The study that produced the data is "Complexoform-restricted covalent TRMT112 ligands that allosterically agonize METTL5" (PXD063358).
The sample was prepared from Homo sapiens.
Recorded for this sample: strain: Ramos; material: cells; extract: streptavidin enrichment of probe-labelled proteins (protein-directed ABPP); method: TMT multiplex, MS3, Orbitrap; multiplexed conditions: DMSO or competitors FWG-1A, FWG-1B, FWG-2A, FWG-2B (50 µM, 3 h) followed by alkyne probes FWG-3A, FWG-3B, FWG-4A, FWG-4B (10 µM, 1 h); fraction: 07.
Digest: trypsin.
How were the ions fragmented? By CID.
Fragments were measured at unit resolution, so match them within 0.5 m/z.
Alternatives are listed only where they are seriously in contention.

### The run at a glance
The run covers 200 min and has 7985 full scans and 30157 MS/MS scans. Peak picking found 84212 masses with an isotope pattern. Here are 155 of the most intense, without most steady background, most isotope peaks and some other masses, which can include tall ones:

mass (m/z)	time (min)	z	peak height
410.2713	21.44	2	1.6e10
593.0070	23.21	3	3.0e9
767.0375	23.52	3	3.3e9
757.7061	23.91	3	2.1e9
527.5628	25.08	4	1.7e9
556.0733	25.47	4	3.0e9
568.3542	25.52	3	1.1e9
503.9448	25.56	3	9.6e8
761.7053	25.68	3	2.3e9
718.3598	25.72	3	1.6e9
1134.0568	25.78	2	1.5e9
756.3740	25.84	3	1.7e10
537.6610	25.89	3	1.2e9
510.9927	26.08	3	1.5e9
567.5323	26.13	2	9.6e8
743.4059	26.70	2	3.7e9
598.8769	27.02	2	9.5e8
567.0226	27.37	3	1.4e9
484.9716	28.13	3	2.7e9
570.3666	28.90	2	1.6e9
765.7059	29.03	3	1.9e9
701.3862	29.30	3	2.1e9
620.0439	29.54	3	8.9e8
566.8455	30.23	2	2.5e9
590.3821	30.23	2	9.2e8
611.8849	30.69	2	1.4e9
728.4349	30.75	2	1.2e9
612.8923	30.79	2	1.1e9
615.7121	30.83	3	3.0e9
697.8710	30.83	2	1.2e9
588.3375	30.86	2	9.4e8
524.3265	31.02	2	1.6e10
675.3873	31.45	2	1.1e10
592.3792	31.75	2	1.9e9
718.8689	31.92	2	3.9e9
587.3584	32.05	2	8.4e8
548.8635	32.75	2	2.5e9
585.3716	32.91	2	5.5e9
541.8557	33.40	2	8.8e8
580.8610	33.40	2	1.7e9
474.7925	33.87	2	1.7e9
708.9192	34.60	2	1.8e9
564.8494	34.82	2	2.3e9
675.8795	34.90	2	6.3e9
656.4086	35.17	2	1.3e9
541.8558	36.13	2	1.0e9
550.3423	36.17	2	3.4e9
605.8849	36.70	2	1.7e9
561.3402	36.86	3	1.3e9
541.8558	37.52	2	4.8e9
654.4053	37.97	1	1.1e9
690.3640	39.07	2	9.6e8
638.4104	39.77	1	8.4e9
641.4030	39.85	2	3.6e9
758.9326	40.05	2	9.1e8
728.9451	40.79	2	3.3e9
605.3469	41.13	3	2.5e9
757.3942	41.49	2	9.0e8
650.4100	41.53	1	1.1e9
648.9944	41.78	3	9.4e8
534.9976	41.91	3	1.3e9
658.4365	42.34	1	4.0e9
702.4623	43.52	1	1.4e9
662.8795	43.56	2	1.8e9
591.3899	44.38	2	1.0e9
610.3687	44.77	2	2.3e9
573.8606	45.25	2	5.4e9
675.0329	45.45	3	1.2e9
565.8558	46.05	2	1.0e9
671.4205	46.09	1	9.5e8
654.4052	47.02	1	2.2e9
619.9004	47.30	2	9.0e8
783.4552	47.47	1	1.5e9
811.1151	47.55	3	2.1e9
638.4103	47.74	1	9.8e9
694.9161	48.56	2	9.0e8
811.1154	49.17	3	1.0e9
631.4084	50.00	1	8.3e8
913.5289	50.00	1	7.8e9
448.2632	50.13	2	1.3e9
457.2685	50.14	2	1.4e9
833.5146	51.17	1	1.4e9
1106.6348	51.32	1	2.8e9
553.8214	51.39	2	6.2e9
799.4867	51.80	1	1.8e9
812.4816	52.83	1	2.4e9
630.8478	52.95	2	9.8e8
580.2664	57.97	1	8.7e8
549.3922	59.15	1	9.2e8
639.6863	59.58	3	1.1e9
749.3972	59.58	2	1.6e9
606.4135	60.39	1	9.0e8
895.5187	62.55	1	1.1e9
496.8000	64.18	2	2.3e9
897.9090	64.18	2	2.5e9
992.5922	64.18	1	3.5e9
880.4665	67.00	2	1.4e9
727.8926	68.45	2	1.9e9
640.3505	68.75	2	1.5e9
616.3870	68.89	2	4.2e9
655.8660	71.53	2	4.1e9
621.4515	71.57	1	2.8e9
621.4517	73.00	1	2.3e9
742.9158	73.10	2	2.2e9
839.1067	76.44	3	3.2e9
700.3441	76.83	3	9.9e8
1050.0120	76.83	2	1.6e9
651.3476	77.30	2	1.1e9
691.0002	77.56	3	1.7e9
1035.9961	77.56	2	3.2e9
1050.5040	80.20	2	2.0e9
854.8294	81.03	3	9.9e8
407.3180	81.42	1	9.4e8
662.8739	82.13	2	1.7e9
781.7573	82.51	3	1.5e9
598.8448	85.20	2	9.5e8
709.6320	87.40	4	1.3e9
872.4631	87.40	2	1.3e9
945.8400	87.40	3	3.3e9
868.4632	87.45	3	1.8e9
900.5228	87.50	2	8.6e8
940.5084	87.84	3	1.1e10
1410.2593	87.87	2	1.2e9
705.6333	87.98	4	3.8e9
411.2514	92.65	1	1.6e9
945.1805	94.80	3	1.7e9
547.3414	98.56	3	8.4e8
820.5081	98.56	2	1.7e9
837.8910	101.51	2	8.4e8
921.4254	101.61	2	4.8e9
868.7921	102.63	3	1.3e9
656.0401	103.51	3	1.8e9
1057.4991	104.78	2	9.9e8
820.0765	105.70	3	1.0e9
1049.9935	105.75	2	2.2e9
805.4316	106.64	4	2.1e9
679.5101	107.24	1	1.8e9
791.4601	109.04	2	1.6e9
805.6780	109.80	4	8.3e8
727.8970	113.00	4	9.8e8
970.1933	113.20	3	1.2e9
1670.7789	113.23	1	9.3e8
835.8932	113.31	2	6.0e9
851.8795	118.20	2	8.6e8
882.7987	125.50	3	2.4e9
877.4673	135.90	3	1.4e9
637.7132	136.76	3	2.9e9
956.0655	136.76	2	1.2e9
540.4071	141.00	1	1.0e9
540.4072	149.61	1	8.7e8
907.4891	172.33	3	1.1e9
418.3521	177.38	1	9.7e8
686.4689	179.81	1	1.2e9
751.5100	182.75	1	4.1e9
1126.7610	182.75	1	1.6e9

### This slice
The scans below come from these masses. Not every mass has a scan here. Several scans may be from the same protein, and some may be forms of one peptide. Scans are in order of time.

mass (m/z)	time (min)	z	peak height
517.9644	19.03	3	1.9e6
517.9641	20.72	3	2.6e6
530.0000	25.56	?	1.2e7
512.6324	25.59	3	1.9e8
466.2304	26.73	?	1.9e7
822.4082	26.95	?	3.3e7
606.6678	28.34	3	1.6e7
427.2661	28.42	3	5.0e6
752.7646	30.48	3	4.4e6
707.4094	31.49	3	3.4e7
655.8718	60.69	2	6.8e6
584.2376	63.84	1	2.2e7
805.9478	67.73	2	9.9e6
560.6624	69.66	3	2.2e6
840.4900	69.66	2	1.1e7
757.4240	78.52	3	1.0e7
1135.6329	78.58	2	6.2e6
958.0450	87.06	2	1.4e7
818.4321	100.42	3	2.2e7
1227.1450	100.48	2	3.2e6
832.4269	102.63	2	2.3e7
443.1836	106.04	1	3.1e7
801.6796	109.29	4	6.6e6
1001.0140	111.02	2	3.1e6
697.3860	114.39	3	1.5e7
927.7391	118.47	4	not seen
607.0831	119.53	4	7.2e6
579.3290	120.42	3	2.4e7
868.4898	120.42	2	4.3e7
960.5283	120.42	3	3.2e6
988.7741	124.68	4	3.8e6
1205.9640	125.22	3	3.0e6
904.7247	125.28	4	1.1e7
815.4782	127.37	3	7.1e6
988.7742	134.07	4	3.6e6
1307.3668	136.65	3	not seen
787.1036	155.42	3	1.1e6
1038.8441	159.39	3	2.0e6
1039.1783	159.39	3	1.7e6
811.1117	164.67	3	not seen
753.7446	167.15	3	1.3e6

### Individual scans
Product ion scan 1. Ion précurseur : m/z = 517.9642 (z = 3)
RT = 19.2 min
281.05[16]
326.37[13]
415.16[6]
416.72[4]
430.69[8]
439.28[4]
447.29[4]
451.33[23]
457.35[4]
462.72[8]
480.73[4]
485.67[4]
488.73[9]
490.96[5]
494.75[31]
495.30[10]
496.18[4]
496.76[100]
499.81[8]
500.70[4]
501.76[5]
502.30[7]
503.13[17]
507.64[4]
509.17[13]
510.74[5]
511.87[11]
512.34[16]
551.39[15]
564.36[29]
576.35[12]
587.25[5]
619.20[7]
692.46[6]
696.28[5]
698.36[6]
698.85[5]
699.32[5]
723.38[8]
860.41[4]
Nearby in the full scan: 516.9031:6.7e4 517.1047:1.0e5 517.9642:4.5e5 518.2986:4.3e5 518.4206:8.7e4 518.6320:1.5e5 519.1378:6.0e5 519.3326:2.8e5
Candidates, best first:
1. (+304.21)-AAEM(+15.99)HQLK(+304.21) - 99%
Annotated peaks: b6^2 494.75 | y2 564.36 | y1 451.33 | precursor-18^3 512.34 | b7^2 551.39 | y5^3 326.37 | b3 576.35 | y5^2 488.73 | b5^2 430.69 | b4 723.38 | y3 692.46 | b2 447.29 | b5 860.41

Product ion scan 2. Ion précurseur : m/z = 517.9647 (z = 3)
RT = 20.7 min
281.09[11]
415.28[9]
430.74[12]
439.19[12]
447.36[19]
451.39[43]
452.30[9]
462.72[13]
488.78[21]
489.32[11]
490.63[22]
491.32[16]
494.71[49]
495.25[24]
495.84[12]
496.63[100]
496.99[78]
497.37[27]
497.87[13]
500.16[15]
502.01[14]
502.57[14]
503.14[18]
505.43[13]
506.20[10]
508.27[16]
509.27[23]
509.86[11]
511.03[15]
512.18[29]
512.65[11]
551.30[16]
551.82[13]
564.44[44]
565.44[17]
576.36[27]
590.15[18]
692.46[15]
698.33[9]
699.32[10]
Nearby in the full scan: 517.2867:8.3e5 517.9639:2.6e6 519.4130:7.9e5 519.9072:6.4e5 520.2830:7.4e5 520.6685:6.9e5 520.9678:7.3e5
The same precursor as scan 1, but 2 min later. The peaks in common include that scan's b3, b5^2, b6^2, b7^2, y1, y2, y3 and y5^2.
Candidates, best first:
1. (+304.21)-AAEM(+15.99)HQLK(+304.21) - 99%
Annotated peaks: b6^2 494.71 | y2 564.44 | y1 451.39 | b3 576.36 | y5^2 488.78 | b2 447.36 | y2 13C 565.44 | b7^2 551.30 | y3 692.46 | b5^2 430.74 | y1 13C 452.30 | y4^2 415.28

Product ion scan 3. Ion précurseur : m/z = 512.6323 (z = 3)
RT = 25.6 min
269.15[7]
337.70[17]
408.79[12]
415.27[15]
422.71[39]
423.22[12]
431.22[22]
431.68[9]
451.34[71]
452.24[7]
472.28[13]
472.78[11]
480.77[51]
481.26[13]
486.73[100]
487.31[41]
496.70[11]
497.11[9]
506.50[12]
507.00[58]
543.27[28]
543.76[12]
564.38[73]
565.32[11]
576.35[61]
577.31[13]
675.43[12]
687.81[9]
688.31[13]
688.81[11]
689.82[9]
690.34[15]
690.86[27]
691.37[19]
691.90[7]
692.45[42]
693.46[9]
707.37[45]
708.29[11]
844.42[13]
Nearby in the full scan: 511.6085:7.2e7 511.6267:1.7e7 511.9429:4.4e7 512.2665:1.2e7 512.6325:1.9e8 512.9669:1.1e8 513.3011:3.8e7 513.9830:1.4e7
Relative to scan 1, the neutral mass is about 16.00 Da lighter. Recurring here: scan 1's b3, y1, y2 and y3. Shifted by that mass, divided by the ion's charge: scan 1's b4 to 707.37, b5 to 844.42, b5^2 to 422.71, b6^2 to 486.73, b7^2 to 543.27.
Candidates, best first:
1. (+304.21)-AAEMHQLK(+304.21) - 99%
Annotated peaks: b6^2 486.73 | y2 564.38 | y1 451.34 | b3 576.35 | precursor-18^3 507.00 | y5^2 480.77 | b4 707.37 | y3 692.45 | b5^2 422.71 | b7^2 543.27 | y4^2 415.27 | b5 844.42 | b3 13C 577.31 | y3-17 675.43 | y2 13C 565.32 | b4 13C 708.29 | y3 13C 693.46 | y1 13C 452.24

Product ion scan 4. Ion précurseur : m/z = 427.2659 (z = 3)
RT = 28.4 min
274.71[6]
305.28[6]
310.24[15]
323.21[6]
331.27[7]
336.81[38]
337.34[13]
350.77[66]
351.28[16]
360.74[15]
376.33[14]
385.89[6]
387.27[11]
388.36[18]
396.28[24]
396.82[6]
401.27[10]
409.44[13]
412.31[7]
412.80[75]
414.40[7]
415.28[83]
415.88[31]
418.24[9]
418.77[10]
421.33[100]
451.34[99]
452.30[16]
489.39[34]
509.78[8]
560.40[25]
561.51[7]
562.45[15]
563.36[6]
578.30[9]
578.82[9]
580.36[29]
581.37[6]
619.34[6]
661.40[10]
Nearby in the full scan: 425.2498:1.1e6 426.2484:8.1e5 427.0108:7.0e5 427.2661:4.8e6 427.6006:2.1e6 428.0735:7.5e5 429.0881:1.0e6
Candidates, best first:
1. (+304.21)-SPATAPK(+304.21) - 70%
Annotated peaks: precursor-18^3 421.33 | y1 451.34 | b6^2 415.28 | b2 489.39 | b3 560.40 | y5^2 396.28 | y1 13C 452.30 | y4^2 360.74 | y3^2 310.24 | b4 661.40 | b3 13C 561.51 | b4^2 331.27 | y2^2 274.71 | y3 619.34

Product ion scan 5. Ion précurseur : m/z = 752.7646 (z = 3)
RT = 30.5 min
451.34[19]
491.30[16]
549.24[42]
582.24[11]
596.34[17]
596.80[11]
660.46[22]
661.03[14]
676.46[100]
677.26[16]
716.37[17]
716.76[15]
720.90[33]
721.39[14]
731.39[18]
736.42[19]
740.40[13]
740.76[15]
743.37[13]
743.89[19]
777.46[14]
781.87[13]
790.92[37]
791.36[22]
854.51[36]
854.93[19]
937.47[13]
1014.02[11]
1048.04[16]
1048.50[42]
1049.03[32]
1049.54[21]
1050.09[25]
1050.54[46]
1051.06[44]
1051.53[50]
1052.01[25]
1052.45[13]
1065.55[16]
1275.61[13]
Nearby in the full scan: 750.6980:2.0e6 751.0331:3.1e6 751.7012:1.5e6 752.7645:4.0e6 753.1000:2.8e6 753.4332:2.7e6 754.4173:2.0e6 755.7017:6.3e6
Candidates, best first:
1. (+304.21)-EDK(+304.21)PIQC(+57.02)TPQK(+304.21) - 99%
Annotated peaks: y3 676.46 | b2 549.24 | b8^2 790.92 | y9^2 854.51 | b6^2 660.46 | y1 451.34 | b7-18^2 731.39 | b5^2 596.34 | y6 1065.55 | y3 13C 677.26 | b3^2 491.30 | b7^2 740.76 | y4 777.46 | y5 937.47 | y8 1275.61

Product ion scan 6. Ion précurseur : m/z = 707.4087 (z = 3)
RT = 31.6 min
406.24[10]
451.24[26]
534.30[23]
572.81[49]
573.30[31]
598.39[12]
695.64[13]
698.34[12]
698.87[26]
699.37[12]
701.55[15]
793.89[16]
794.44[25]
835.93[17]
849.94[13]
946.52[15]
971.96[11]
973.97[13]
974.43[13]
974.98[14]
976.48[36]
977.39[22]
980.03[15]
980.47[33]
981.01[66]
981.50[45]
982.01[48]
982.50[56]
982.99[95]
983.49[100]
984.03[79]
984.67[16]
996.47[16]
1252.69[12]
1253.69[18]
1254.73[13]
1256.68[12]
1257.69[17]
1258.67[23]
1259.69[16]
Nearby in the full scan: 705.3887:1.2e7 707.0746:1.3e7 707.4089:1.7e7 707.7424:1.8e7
Candidates, best first:
1. (+304.21)-TQPTEDNK(+304.21)FK(+304.21) - 99%
Annotated peaks: y4^2 or y9^3 572.81 | b6 976.48 | y1 451.24 | y8^2 794.44 | b2 534.30 | b6 13C 977.39 | b9^2 835.93 | precursor-18^3 701.55 | y2 598.39 | b1 406.24

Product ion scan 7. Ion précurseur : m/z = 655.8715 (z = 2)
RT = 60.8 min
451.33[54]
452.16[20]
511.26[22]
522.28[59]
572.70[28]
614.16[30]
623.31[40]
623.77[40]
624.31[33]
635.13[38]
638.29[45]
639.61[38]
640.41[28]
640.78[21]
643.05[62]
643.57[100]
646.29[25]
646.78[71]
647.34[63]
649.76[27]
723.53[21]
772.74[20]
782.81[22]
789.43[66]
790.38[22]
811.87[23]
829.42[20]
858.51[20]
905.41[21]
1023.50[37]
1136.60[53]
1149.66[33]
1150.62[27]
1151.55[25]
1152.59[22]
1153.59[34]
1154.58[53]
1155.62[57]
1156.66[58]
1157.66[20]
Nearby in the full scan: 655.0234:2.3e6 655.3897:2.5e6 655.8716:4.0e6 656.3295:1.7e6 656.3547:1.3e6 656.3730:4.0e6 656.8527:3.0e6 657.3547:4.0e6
Candidates, best first:
1. (+304.21)-QNLESFIR - 35%
Annotated peaks: precursor-18^2 646.78 | b4 789.43 | y4 522.28 | b7 1136.60 | b6 1023.50 | b4 13C 790.38 | b5-18 858.51

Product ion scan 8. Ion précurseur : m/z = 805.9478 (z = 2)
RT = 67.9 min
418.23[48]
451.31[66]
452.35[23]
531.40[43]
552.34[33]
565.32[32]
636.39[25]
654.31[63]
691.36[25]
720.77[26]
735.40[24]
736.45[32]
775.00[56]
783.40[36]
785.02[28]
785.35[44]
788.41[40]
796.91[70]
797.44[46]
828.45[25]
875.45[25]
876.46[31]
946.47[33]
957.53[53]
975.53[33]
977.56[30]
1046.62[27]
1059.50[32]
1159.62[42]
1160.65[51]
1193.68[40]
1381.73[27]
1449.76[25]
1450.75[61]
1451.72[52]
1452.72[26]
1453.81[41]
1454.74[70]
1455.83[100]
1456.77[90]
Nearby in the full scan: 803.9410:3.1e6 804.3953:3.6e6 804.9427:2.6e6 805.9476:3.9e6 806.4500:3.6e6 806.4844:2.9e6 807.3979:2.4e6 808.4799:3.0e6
Candidates, best first:
1. (+304.21)-FSDEYLTK(+304.21) - 99%
Annotated peaks: precursor-18^2 796.91 | y1 451.31 | b3 654.31 | y5 957.53 | b7 1160.65 | y7 1159.62 | b4 783.40 | y2 552.34 | b5 946.47 | b6 1059.50 | y4 828.45 | b3-18 636.39

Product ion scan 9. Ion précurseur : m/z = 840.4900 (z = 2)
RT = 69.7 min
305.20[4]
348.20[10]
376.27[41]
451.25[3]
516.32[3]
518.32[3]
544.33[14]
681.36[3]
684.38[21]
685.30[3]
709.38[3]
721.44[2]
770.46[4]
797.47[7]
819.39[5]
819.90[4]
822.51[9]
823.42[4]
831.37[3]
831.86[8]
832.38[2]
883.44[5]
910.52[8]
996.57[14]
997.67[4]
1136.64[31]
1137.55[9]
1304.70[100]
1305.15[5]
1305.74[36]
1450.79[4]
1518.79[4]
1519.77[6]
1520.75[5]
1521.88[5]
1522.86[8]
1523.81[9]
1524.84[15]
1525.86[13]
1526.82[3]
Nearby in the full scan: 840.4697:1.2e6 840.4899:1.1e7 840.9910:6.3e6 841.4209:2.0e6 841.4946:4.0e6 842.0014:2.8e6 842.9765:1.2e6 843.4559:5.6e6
Candidates, best first:
1. (+304.21)-APAPELLPANVAGR - 90%
Annotated peaks: y13 1304.70 | b1 376.27 | y11 1136.64 | y7 684.38 | b3 544.33 | b7 996.57 | a1 348.20 | y11 13C 1137.55 | y9 910.52 | y8 797.47 | b6 883.44 | b5 770.46 | b7 13C 997.67 | y7 13C 685.30

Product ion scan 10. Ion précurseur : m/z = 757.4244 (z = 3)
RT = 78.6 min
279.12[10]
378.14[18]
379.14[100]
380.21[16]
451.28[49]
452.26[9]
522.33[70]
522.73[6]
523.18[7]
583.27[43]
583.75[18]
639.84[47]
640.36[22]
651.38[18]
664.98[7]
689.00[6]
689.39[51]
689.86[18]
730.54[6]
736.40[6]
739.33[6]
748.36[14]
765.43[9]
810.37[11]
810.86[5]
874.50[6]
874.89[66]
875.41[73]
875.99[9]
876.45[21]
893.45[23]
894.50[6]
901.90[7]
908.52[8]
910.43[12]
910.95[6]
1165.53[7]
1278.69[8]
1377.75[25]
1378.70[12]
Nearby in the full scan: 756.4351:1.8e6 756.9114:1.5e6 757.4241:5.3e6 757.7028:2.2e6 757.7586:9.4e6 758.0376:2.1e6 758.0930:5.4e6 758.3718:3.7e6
Candidates, best first:
1. (+304.21)-VVNQYQELVQNEAK(+304.21) - 99%
Annotated peaks: y2 522.33 | b12^2 874.89 | b9^2 689.39 | y1 451.28 | b8^2 639.84 | b7^2 583.27 | b9 1377.75 | y5 893.45 | y3 651.38 | y4-17 748.36 | b9 13C 1378.70 | b13^2 910.43 | b11^2 810.37 | y4 765.43 | y1 13C 452.26 | b8 1278.69 | b5 908.52 | b7 1165.53 | y5 13C 894.50

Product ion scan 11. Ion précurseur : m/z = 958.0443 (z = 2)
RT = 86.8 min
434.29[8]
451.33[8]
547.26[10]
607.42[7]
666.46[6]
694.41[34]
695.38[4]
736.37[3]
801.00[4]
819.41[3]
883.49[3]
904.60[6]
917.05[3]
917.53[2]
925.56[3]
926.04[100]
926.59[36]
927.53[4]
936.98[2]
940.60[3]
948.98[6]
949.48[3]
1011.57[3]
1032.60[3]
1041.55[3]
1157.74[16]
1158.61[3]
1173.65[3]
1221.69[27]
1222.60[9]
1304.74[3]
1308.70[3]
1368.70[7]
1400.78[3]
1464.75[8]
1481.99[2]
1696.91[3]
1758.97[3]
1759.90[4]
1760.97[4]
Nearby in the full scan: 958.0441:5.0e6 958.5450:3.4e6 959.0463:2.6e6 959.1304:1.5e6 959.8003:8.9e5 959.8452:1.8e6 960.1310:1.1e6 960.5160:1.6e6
Candidates, best first:
1. (+304.21)-ELFPIQM(+15.99)EGVK(+304.21) - 99%
Annotated peaks: b3 694.41 | y8 1221.69 | b2 547.26 | y8 13C 1222.60 | y1 451.33 | b10 1464.75 | y3 607.42 | y9 1368.70 | b5 904.60 | precursor-18^2 948.98 | a3 666.46 | b3 13C 695.38 | b8 1308.70 | b6 1032.60 | y4 736.37 | y6 1011.57 | y5 883.49 | y10 1481.99

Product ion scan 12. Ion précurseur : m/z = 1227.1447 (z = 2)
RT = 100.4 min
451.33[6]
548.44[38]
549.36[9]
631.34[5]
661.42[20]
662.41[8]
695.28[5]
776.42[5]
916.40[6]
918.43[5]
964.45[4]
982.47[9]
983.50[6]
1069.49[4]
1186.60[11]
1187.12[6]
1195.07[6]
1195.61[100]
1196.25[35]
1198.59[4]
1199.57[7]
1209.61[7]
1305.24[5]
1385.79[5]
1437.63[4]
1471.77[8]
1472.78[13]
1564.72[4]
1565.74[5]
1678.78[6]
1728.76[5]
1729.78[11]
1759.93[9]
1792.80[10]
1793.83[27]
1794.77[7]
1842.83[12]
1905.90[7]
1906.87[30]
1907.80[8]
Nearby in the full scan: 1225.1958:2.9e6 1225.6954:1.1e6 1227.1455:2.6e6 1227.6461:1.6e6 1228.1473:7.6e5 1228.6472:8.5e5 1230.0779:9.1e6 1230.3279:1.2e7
Candidates, best first:
1. (+304.21)-M(+15.99)QDTSVSFGYQLDLPK(+304.21) - 99%
Annotated peaks: y2 548.44 | y3 661.42 | b13 1792.80 | y2 13C 549.36 | b6 982.47 | y3 13C 662.41 | y10 1471.77 | b8-17 1199.57 | b14 1905.90 | y1 451.33 | b6 13C 983.50 | b3 695.28 | y4 776.42 | b7 1069.49 | b6-18 964.45 | b11 1564.72 | b8-18 1198.59

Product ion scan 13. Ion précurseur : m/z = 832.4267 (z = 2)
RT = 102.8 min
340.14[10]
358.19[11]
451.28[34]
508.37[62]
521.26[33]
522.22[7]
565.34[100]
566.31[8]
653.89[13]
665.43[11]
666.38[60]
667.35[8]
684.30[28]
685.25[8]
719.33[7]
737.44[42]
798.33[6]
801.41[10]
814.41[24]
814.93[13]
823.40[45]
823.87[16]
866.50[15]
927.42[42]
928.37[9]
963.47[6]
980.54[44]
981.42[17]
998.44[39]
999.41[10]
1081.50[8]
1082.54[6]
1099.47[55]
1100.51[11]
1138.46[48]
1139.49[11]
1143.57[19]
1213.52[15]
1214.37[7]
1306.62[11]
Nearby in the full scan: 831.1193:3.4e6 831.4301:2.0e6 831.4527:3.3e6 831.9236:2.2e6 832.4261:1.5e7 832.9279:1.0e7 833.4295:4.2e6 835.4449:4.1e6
Candidates, best first: not identified

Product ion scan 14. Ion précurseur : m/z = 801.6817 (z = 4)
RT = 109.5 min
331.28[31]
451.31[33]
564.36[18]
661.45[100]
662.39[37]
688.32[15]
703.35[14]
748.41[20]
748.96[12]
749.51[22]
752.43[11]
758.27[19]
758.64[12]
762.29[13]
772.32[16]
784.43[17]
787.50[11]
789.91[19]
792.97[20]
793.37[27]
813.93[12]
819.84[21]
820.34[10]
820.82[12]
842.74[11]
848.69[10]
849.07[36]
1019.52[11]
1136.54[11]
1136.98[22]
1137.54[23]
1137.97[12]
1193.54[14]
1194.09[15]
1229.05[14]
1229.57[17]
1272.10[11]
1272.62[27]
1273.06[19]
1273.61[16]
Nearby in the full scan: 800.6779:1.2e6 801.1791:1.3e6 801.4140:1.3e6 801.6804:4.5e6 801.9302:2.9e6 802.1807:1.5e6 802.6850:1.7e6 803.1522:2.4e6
Candidates, best first:
1. (+304.21)-DITDPLSLNTC(+57.02)TDEGHVVLASPLK(+304.21) - 90%
Annotated peaks: y3 661.45 | y3 13C 662.39 | y1 451.31 | y3^2 331.28 | b21^2 1272.62 | b18^2 1136.98 | b4 749.51 | y4 748.41 | y2 564.36 | b19^2 1193.54 | b20^2 1229.05

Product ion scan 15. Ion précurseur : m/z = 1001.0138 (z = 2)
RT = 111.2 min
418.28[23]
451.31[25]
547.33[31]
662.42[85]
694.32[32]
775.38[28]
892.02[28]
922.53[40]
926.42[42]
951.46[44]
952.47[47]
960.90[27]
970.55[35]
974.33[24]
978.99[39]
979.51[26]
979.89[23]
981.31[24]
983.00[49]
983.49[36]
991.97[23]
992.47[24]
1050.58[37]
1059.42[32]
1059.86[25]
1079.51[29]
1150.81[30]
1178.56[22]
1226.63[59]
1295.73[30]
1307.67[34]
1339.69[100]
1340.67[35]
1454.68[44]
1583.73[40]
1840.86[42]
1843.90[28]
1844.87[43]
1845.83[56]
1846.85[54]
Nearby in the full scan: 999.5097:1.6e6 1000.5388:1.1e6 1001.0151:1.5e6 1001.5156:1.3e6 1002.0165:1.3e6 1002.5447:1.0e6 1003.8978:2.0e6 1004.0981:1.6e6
Candidates, best first:
1. (+304.21)-LEDIFQQEFSTPSR - 99%
Annotated peaks: y11 1339.69 | b3 662.42 | y10 1226.63 | y8 951.46 | y12 1454.68 | y13 1583.73 | b5 922.53 | b6 1050.58 | y11 13C 1340.67 | b8 1307.67 | y6 694.32 | y5 or b2 547.33 | y9 1079.51 | b4 775.38 | b1 418.28 | precursor-18^2 991.97 | b7 1178.56

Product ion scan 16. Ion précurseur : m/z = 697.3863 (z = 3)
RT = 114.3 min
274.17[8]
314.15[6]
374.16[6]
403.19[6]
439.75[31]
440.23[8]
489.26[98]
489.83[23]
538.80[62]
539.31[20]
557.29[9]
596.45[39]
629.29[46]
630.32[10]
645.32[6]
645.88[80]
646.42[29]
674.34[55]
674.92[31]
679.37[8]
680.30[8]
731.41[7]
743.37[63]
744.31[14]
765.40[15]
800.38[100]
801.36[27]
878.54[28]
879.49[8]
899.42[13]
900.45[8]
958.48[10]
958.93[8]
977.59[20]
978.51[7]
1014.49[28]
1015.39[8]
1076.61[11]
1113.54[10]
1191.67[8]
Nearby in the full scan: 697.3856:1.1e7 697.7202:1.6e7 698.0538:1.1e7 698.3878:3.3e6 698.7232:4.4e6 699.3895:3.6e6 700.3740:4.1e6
Candidates, best first:
1. (+304.21)-M(+15.99)LSLLVVDVGNPEEVR - 99%
Annotated peaks: y7 800.38 | b6^2 489.26 | b9^2 645.88 | y6 743.37 | b7^2 538.80 | b10^2 674.34 | y5 629.29 | b8^2 596.45 | b5^2 439.75 | b5 878.54 | y9 1014.49 | y7 13C 801.36 | b6 977.59 | b4 765.40 | y6 13C 744.31 | y8 899.42 | b7 1076.61 | b15^2 958.48 | y10 1113.54 | y5 13C 630.32 | y10^2 557.29 | y9 13C 1015.39 | y8 13C 900.45 | y2 274.17 | b5 13C 879.49 | b8 1191.67 | b6 13C 978.51 | b11^2 731.41 | y3 403.19

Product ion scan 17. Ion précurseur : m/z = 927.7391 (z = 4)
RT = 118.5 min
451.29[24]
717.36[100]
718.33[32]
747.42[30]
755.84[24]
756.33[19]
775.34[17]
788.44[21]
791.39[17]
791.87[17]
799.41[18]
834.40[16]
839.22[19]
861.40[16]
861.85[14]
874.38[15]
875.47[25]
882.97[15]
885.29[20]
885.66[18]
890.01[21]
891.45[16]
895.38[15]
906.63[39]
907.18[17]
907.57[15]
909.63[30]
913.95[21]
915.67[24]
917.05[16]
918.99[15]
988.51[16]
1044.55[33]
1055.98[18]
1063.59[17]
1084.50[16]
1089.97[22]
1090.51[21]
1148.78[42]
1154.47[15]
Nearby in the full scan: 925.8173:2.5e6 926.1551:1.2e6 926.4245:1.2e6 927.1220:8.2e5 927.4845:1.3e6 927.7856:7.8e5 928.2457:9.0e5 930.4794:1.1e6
Candidates, best first:
1. (+304.21)-DEVVSPLPSALQGPSGSLSAPPAASVISAPPSSSSR at M+1 - 90%
Annotated peaks: y7 717.36 | b7 1044.55 | y7 13C 718.33 | b4 747.42 | y9 875.47 | y8 788.44 | y17^2 791.39 | b19^2 1063.59 | b5 834.40 | y10 988.51 | y19^2 or b15^2 891.45

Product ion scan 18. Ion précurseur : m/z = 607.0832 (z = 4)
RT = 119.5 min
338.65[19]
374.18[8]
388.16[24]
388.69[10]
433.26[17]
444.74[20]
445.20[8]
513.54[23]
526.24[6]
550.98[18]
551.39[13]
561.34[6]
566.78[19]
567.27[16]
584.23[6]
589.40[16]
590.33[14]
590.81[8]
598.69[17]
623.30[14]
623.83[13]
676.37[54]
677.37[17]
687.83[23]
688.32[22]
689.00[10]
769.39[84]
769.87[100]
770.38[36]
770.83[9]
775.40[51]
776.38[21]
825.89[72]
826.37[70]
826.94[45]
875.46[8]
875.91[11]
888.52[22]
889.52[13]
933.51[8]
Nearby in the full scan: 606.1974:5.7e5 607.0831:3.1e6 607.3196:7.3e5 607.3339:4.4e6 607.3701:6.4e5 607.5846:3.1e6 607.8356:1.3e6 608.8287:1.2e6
Candidates, best first:
1. (+304.21)-QQDVIYELIQTELHHVR - 99%
Annotated peaks: y12^2 769.87 | y13^2 825.89 | b3 676.37 | b4 775.40 | y12^3 513.54 | y11^2 687.83 | b5 888.52 | b4 13C 776.38 | y9^2 566.78 | b1 433.26 | b3 13C 677.37 | y10^2 623.30 | b5 13C 889.52 | y14^2 875.91 | b7^2 590.81 | b2 561.34 | y14^3 584.23 | b6^2 526.24

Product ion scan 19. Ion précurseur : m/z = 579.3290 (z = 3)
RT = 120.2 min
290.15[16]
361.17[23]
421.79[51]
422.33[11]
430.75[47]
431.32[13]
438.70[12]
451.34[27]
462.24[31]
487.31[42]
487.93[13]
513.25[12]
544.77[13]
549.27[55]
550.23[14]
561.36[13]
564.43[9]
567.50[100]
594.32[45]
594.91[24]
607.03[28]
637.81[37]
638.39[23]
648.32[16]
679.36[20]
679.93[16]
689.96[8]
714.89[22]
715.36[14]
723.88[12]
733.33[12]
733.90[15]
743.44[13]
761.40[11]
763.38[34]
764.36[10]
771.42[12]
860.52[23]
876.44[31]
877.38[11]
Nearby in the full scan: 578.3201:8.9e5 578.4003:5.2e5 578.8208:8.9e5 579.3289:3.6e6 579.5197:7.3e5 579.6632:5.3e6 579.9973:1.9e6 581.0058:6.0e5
Candidates, best first:
1. (+304.21)-LLETVIDVSTADR - 99%
Annotated peaks: y5 549.27 | b8^2 594.32 | b6^2 487.31 | b9^2 637.81 | y7 763.38 | y8 876.44 | y4 462.24 | y3 361.17 | b5 860.52 | b11-18^2 714.89 | b10-18^2 679.36 | y6 648.32 | y2 290.15 | y5 13C 550.23 | b4-18 743.44 | b7^2 544.77 | y8^2 438.70 | b11^2 723.88 | y8 13C 877.38 | b4 761.40 | y7 13C 764.36

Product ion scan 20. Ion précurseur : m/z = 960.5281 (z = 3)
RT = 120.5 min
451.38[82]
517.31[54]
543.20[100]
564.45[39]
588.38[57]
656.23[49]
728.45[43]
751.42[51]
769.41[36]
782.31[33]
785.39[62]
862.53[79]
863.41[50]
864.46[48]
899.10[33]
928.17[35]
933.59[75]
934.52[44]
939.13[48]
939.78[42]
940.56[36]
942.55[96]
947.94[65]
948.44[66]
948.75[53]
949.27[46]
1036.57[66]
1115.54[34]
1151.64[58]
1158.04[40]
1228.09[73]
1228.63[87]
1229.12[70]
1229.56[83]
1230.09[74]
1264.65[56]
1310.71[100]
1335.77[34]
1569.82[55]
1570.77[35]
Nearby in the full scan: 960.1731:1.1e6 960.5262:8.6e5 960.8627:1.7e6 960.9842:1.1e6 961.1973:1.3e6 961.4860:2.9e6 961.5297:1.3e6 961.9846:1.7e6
Candidates, best first:
1. (+304.21)-VLPNPEGEGLPHC(+57.02)LEAPLPAVLPR - 90%
Annotated peaks: b10 1310.71 | y8 862.53 | y9 933.59 | y14^2 785.39 | y11^2 588.38 | y14 1569.82 | b2 517.31 | y8 13C 863.41 | y9 13C 934.52 | b4 728.45 | y14 13C 1570.77 | y12 1335.77

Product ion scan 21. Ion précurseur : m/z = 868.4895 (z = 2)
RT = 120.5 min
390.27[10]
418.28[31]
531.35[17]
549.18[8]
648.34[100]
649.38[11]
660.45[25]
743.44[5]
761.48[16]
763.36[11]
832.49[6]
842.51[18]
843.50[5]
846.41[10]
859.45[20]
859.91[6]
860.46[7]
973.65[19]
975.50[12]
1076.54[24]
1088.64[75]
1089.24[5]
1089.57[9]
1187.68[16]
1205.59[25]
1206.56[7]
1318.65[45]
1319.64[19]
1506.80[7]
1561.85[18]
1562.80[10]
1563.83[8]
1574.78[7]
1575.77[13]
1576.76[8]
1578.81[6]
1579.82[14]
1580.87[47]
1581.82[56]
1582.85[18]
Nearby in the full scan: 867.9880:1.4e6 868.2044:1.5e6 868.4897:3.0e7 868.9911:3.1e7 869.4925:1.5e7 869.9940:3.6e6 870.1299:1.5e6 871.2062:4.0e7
The same neutral mass as scan 19, in a different charge state and at about the same time. Shared peaks include that scan's b4, y5, y6 and y7.
Candidates, best first:
1. (+304.21)-LLETVIDVSTADR - 99%
Annotated peaks: y6 648.34 | b7 1088.64 | y12 1318.65 | b1 418.28 | y11 1205.59 | b3 660.45 | y10 1076.54 | y12 13C 1319.64 | b6 973.65 | b5-18 842.51 | b12 1561.85 | b2 531.35 | b8 1187.68 | b4 761.48 | y9 975.50 | y6 13C 649.38 | y7 763.36 | a1 390.27 | b12 13C 1562.80 | y5 549.18 | y11 13C 1206.56 | a5 832.49 | b4-18 743.44

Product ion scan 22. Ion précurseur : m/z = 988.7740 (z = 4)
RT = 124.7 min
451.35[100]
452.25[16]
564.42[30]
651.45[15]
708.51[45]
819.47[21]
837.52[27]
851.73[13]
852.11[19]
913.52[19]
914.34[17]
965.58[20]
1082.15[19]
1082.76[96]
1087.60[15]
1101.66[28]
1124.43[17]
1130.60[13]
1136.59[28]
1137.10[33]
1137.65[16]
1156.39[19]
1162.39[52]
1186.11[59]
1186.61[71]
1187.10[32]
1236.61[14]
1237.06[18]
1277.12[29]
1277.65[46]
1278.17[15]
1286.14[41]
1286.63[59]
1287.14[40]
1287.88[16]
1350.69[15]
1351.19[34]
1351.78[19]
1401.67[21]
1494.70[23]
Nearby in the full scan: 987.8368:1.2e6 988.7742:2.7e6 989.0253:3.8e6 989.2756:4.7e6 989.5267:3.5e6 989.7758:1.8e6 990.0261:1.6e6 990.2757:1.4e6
Candidates, best first:
1. (+304.21)-M(+15.99)LLADQGQSW(+31.99)K(+304.21)EEVVTVETWQEGSLK(+304.21) - 75%
Annotated peaks: y1 451.35 | b15^2 1186.61 | b17^2 1286.63 | y4 708.51 | b18^2 1351.19 | y2 564.42 | b17-18^2 1277.12 | b14^2 1136.59 | y5 837.52 | b20^2 1494.70 | b19^2 1401.67 | y5-18 819.47 | y6 965.58 | b16^2 1237.06 | y3 651.45

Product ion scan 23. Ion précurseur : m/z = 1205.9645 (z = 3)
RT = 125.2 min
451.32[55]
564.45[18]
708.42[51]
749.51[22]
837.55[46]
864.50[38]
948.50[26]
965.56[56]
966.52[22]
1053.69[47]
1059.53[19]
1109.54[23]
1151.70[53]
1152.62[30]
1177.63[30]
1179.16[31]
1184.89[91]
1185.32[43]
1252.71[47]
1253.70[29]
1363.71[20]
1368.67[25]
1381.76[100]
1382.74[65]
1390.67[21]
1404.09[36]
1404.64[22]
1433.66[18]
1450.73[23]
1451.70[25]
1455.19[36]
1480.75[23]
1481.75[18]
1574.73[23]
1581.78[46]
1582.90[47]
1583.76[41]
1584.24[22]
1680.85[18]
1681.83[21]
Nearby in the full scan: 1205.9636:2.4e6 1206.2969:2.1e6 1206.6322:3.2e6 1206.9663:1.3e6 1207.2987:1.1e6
Candidates, best first:
1. M(+15.99)LLADQGQSWK(+304.21)EEVVTVETWQEGSLK(+304.21) - 85%
Annotated peaks: y9 1381.76 | y9 13C 1382.74 | y6 965.56 | y1 451.32 | y7 1151.70 | y4 708.42 | y11 13C 1582.90 | y8 1252.71 | y5 837.55 | y11 1581.78 | b22^2 1455.19 | y7 13C 1152.62 | y8 13C 1253.70 | y6-17 948.50 | b25-18^2 or b25-17^2 1574.73 | b17-17^2 or b17-18^2 1109.54 | y10 1480.75 | y6 13C 966.52 | b21^2 1390.67 | y12 13C 1681.83 | b16-18^2 1059.53 | y12 1680.85 | y2 564.45 | y10 13C 1481.75

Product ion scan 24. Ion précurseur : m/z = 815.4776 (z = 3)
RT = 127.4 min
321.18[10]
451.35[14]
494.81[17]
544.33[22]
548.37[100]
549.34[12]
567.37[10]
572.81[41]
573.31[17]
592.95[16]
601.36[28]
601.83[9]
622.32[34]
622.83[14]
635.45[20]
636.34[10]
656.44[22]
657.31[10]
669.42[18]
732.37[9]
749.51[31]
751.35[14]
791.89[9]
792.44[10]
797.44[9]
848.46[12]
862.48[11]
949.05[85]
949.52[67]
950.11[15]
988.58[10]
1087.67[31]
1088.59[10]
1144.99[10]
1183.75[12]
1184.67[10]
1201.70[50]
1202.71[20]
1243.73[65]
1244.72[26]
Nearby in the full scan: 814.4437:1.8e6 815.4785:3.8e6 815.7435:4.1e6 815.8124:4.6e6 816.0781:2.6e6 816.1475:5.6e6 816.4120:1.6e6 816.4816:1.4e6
Candidates, best first:
1. (+304.21)-AIEEIAGVGVPELINSPK(+304.21) - 99%
Annotated peaks: y2 548.37 | b16^2 949.05 | b10 1243.73 | y8 1201.70 | b9^2 572.81 | b10^2 622.32 | b8 1087.67 | y4 749.51 | y8^2 or b3-17 601.36 | b10 13C 1244.72 | y8 13C 1202.71 | y3 635.45 | b7^2 494.81 | y1 451.35 | b14^2 848.46 | y2 13C 549.34 | y8-18 1183.75 | y5 862.48 | b8 13C 1088.59 | b13^2 792.44 | b7 988.58 | y3 13C 636.34 | y4-17 732.37

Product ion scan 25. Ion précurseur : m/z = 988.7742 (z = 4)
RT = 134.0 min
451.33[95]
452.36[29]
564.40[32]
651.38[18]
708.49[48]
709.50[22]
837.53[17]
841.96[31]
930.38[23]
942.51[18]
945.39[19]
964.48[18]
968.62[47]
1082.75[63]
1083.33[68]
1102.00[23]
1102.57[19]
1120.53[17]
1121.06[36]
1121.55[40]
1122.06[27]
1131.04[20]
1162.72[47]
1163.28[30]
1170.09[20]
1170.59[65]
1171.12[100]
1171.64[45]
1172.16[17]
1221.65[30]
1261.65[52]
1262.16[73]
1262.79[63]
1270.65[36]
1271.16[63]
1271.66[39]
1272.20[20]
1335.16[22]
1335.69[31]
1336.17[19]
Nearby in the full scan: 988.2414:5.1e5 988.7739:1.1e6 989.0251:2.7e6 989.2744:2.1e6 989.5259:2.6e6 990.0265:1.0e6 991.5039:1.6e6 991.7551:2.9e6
Candidates, best first:
1. (+304.21)-M(+15.99)LLADQGQSWK(+304.21)EEVVTVETW(+31.99)QEGSLK(+304.21) - 35%
Annotated peaks: y1 451.33 | b15^2 1170.59 | y4 708.49 | y19^3 968.62 | b14^2 1121.06 | b17^2 1270.65 | y2 564.40 | b18^2 1335.16 | y4 13C 709.50 | a6 964.48 | b11^2 942.51 | y3 651.38 | y5 837.53

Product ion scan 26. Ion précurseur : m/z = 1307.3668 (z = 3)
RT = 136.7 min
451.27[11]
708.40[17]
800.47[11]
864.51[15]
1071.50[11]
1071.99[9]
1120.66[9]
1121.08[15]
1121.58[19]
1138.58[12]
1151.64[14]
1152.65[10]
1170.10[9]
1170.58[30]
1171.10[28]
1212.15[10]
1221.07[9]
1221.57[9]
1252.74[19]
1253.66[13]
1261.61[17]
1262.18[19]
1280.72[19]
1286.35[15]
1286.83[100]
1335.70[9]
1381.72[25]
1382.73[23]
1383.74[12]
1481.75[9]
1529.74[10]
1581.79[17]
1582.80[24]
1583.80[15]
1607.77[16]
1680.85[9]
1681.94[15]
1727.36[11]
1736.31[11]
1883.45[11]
Compared with scan 23, this peptide measures about 304.21 Da heavier. Recurring here: that scan's y1, y4, y7, y8, y9, y11 and y12.
Candidates, best first:
1. (+304.21)-M(+15.99)LLADQGQSWK(+304.21)EEVVTVETWQEGSLK(+304.21) - 90%
Annotated peaks: b15^2 1170.58 | y9 1381.72 | y9 13C 1382.73 | y8 1252.74 | y4 708.40 | y11 1581.79 | b14^2 1121.08 | b5 864.51 | y7 1151.64 | y8 13C 1253.66 | b13^2 1071.50 | y1 451.27 | y7 13C 1152.65 | b16^2 1221.07 | y12 1680.85

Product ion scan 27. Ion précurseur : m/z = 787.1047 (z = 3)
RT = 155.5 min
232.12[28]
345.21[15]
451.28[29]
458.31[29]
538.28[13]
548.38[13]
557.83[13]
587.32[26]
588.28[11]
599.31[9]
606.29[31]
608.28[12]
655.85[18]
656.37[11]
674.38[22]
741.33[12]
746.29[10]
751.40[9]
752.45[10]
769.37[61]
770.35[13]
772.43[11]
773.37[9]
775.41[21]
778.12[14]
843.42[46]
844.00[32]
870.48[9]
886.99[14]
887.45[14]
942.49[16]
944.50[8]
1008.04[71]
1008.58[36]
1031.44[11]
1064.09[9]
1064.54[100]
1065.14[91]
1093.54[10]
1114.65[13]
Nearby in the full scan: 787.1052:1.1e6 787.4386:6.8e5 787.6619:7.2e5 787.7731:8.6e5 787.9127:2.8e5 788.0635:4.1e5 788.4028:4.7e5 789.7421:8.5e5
Candidates, best first:
1. (+304.21)-DSVPIQGITLEEVSEIIGR - 99%
Annotated peaks: b17^2 1064.54 | b16^2 1008.04 | b13^2 843.42 | b3 606.29 | y4 458.31 | y2 232.12 | y5 587.32 | y6 674.38 | b10-18^2 655.85 | b15-18^2 942.49 | y3 345.21 | b14^2 887.45 | b8^2 557.83 | b8 1114.65 | b9^2 608.28 | y9 1031.44 | y14^2 772.43 | b18^2 1093.54 | b9-18^2 599.31 | b6 944.50

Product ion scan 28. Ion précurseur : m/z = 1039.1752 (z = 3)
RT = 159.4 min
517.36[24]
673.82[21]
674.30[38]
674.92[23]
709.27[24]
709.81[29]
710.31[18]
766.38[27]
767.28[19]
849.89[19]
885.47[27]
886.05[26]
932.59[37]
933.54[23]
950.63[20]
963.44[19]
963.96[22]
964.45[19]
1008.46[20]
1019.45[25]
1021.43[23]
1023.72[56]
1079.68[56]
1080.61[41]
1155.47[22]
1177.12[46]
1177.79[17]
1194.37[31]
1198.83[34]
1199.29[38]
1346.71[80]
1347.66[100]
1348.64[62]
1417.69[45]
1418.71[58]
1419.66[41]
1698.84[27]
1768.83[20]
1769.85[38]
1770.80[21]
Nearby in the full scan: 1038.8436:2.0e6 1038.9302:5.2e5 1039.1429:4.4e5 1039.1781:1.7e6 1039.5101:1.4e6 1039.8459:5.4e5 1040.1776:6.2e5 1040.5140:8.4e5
Candidates, best first:
1. (+304.21)-LVATDGAFSMDGDIAPLQEIC(+57.02)C(+57.02)LASR at M+1 - 55%
2. (+304.21)-LVATDGAFSMDGDIAPLQ(+0.98)EIC(+57.02)C(+57.02)LASR - 5%
Annotated peaks for the first candidate: y11 1346.71 | b8 1079.68 | y12 1417.69 | b8 13C 1080.61 | b7 932.59 | y6 766.38 | y12^2 709.27 | b2 517.36 | y11^2 673.82 | y8 1008.46 | b15 1768.83 | b14^2 849.89

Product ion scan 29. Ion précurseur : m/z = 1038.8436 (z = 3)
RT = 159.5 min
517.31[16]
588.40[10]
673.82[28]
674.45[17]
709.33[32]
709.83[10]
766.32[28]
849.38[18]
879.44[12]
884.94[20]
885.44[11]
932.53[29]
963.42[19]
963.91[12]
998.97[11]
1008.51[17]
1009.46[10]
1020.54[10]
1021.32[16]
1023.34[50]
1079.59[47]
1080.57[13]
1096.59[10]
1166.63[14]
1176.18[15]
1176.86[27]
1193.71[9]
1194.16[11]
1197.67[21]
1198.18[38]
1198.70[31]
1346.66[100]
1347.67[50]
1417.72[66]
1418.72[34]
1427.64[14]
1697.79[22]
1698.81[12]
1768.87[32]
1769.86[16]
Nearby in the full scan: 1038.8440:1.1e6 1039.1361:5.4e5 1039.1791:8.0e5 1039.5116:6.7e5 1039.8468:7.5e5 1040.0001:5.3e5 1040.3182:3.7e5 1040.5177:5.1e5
Candidates, best first:
1. (+304.21)-LVATDGAFSMDGDIAPLQEIC(+57.02)C(+57.02)LASR - 90%
Annotated peaks: y11 1346.66 | y12 1417.72 | y11 13C 1347.67 | b8 1079.59 | y12 13C 1418.72 | b15 1768.87 | y12^2 709.33 | b7 932.53 | y11^2 673.82 | y6 766.32 | b14 1697.79 | b15^2 884.94 | b14^2 849.38 | y8 1008.51 | b15 13C 1769.86 | b2 517.31 | b9 1166.63 | b24^2 1427.64 | b8 13C 1080.57 | b14 13C 1698.81 | y7 879.44 | y8 13C 1009.46 | b3 588.40

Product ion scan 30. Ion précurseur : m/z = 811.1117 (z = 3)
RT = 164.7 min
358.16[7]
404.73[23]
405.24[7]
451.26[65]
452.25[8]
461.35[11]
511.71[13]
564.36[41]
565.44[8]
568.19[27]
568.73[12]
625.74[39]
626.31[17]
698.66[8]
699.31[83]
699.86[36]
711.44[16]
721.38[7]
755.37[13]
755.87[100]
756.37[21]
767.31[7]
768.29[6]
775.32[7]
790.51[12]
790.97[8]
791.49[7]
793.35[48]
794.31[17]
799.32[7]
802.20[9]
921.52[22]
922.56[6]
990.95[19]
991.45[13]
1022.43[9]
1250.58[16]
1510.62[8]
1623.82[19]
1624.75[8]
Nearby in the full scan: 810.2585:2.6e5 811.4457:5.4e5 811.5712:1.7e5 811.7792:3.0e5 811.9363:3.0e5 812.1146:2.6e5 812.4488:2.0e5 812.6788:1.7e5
Candidates, best first:
1. (+304.21)-EENSEEIDFILPFLK(+304.21) - 99%
Annotated peaks: b10^2 755.87 | b9^2 699.31 | y1 451.26 | y2 564.36 | b8^2 625.74 | b7^2 568.19 | y4^2 404.73 | y5 921.52 | b11 1623.82 | b14^2 990.95 | b8 1250.58 | y3 711.44 | b6^2 511.71 | y4-18 790.51 | y5^2 461.35 | b6 1022.43 | y1 13C 452.25 | y2 13C 565.44 | b10 1510.62 | b11 13C 1624.75 | y5 13C 922.56

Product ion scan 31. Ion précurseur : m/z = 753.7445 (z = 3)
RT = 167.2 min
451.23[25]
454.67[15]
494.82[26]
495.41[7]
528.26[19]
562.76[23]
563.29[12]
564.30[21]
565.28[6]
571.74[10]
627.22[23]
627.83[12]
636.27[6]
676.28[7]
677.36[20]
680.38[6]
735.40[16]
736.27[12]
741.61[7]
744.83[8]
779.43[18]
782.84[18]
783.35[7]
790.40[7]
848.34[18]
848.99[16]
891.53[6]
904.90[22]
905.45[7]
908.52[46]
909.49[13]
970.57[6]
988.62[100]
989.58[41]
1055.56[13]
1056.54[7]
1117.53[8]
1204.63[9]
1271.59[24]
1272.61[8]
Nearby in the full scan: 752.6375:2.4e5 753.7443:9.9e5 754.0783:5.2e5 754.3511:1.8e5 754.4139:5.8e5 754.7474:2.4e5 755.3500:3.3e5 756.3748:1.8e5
Candidates, best first:
1. (+304.21)-FIDVEFSEPTIILFER - 99%
Annotated peaks: y8 988.62 | b5 908.52 | y8 13C 989.58 | y8^2 494.82 | y3 451.23 | b8 1271.59 | b8-18^2 627.22 | y4 564.30 | y5 677.36 | b12^2 or y14^2 848.34 | b11-18^2 782.84 | b4 779.43 | b10^2 735.40 | b6 1055.56 | b5 13C 909.49 | y10 1204.63 | b8 13C 1272.61 | y9 1117.53 | b6 13C 1056.54 | b13^2 905.45 | b3 680.38 | b8^2 636.27 | y8-18 970.57 | y7 891.53

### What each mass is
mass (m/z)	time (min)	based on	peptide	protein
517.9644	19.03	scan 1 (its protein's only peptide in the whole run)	(+304.21)-AAEM(+15.99)HQLK(+304.21)	SLCO4A1 (rests on one peptide)
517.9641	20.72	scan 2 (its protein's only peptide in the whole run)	(+304.21)-AAEM(+15.99)HQLK(+304.21)	SLCO4A1 (rests on one peptide)
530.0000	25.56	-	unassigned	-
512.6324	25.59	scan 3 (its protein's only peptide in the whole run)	(+304.21)-AAEMHQLK(+304.21)	SLCO4A1 (rests on one peptide)
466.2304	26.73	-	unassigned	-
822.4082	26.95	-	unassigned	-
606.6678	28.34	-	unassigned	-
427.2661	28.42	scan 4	(+304.21)-SPATAPK(+304.21) (uncertain)	-
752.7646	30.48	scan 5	(+304.21)-EDK(+304.21)PIQC(+57.02)TPQK(+304.21)	TUT7
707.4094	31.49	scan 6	(+304.21)-TQPTEDNK(+304.21)FK(+304.21)	DNMT1
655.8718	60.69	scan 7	(+304.21)-QNLESFIR (only a guess)	TUT7, if the peptide is right
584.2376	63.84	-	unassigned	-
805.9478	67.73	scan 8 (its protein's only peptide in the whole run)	(+304.21)-FSDEYLTK(+304.21)	MBD4 (rests on one peptide)
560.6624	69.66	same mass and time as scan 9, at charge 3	(+304.21)-APAPELLPANVAGR	TSEN54
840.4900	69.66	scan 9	(+304.21)-APAPELLPANVAGR	TSEN54
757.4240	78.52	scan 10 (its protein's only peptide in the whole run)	(+304.21)-VVNQYQELVQNEAK(+304.21)	SUPT20H (rests on one peptide)
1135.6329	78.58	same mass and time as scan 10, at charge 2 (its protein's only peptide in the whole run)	(+304.21)-VVNQYQELVQNEAK(+304.21)	SUPT20H (rests on one peptide)
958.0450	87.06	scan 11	(+304.21)-ELFPIQM(+15.99)EGVK(+304.21)	TOMM40
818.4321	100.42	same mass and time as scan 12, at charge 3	(+304.21)-M(+15.99)QDTSVSFGYQLDLPK(+304.21)	TOMM40
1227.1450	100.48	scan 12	(+304.21)-M(+15.99)QDTSVSFGYQLDLPK(+304.21)	TOMM40
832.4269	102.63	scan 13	unassigned	-
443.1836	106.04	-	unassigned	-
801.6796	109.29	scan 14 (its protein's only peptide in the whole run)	(+304.21)-DITDPLSLNTC(+57.02)TDEGHVVLASPLK(+304.21)	MEPCE (rests on one peptide)
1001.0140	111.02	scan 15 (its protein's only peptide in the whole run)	(+304.21)-LEDIFQQEFSTPSR	SENP3 (rests on one peptide)
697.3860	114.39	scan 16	(+304.21)-M(+15.99)LSLLVVDVGNPEEVR	GEMIN4
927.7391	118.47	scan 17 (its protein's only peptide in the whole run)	(+304.21)-DEVVSPLPSALQGPSGSLSAPPAASVISAPPSSSSR at M+1	MEPCE (rests on one peptide)
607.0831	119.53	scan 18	(+304.21)-QQDVIYELIQTELHHVR	ARHGEF2
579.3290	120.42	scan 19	(+304.21)-LLETVIDVSTADR	GEMIN4
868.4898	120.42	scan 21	(+304.21)-LLETVIDVSTADR	GEMIN4
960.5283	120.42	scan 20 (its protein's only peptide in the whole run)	(+304.21)-VLPNPEGEGLPHC(+57.02)LEAPLPAVLPR	ALKBH1 (rests on one peptide)
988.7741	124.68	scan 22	(+304.21)-M(+15.99)LLADQGQSW(+31.99)K(+304.21)EEVVTVETWQEGSLK(+304.21) (uncertain)	GSTP1, if the peptide is right
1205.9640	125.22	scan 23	M(+15.99)LLADQGQSWK(+304.21)EEVVTVETWQEGSLK(+304.21)	GSTP1
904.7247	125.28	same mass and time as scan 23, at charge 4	M(+15.99)LLADQGQSWK(+304.21)EEVVTVETWQEGSLK(+304.21)	GSTP1
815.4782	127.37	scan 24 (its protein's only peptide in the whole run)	(+304.21)-AIEEIAGVGVPELINSPK(+304.21)	FANCD2 (rests on one peptide)
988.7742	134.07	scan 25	(+304.21)-M(+15.99)LLADQGQSWK(+304.21)EEVVTVETW(+31.99)QEGSLK(+304.21) (only a guess)	GSTP1, if the peptide is right
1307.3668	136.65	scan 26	(+304.21)-M(+15.99)LLADQGQSWK(+304.21)EEVVTVETWQEGSLK(+304.21)	GSTP1
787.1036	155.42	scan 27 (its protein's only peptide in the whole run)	(+304.21)-DSVPIQGITLEEVSEIIGR	NFATC4 (rests on one peptide)
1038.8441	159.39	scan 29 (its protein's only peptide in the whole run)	(+304.21)-LVATDGAFSMDGDIAPLQEIC(+57.02)C(+57.02)LASR	GCAT (rests on one peptide)
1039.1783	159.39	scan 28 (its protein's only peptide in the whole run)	(+304.21)-LVATDGAFSMDGDIAPLQEIC(+57.02)C(+57.02)LASR at M+1 (uncertain)	GCAT, if the peptide is right (rests on one peptide)
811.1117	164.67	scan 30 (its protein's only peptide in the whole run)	(+304.21)-EENSEEIDFILPFLK(+304.21)	PEX1 (rests on one peptide)
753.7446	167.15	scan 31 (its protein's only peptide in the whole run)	(+304.21)-FIDVEFSEPTIILFER	CRYBG1 (rests on one peptide)

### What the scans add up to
- Scans 11 and 12: 2 peptides of Mitochondrial import receptor subunit TOM40 homolog (TOMM40, O96008). These scans cover residues 92-102 and 294-309 of its 361 residues.
- Scans 14 and 17: 2 peptides of 7SK snRNA methylphosphate capping enzyme (MEPCE, Q7L2J0). These scans cover residues 234-257 and 326-361 of its 689 residues.
- Scans 16, 19 and 21: 2 peptides of Gem-associated protein 4 (GEMIN4, P57678). These scans cover residues 457-469 and 832-847 of its 1058 residues.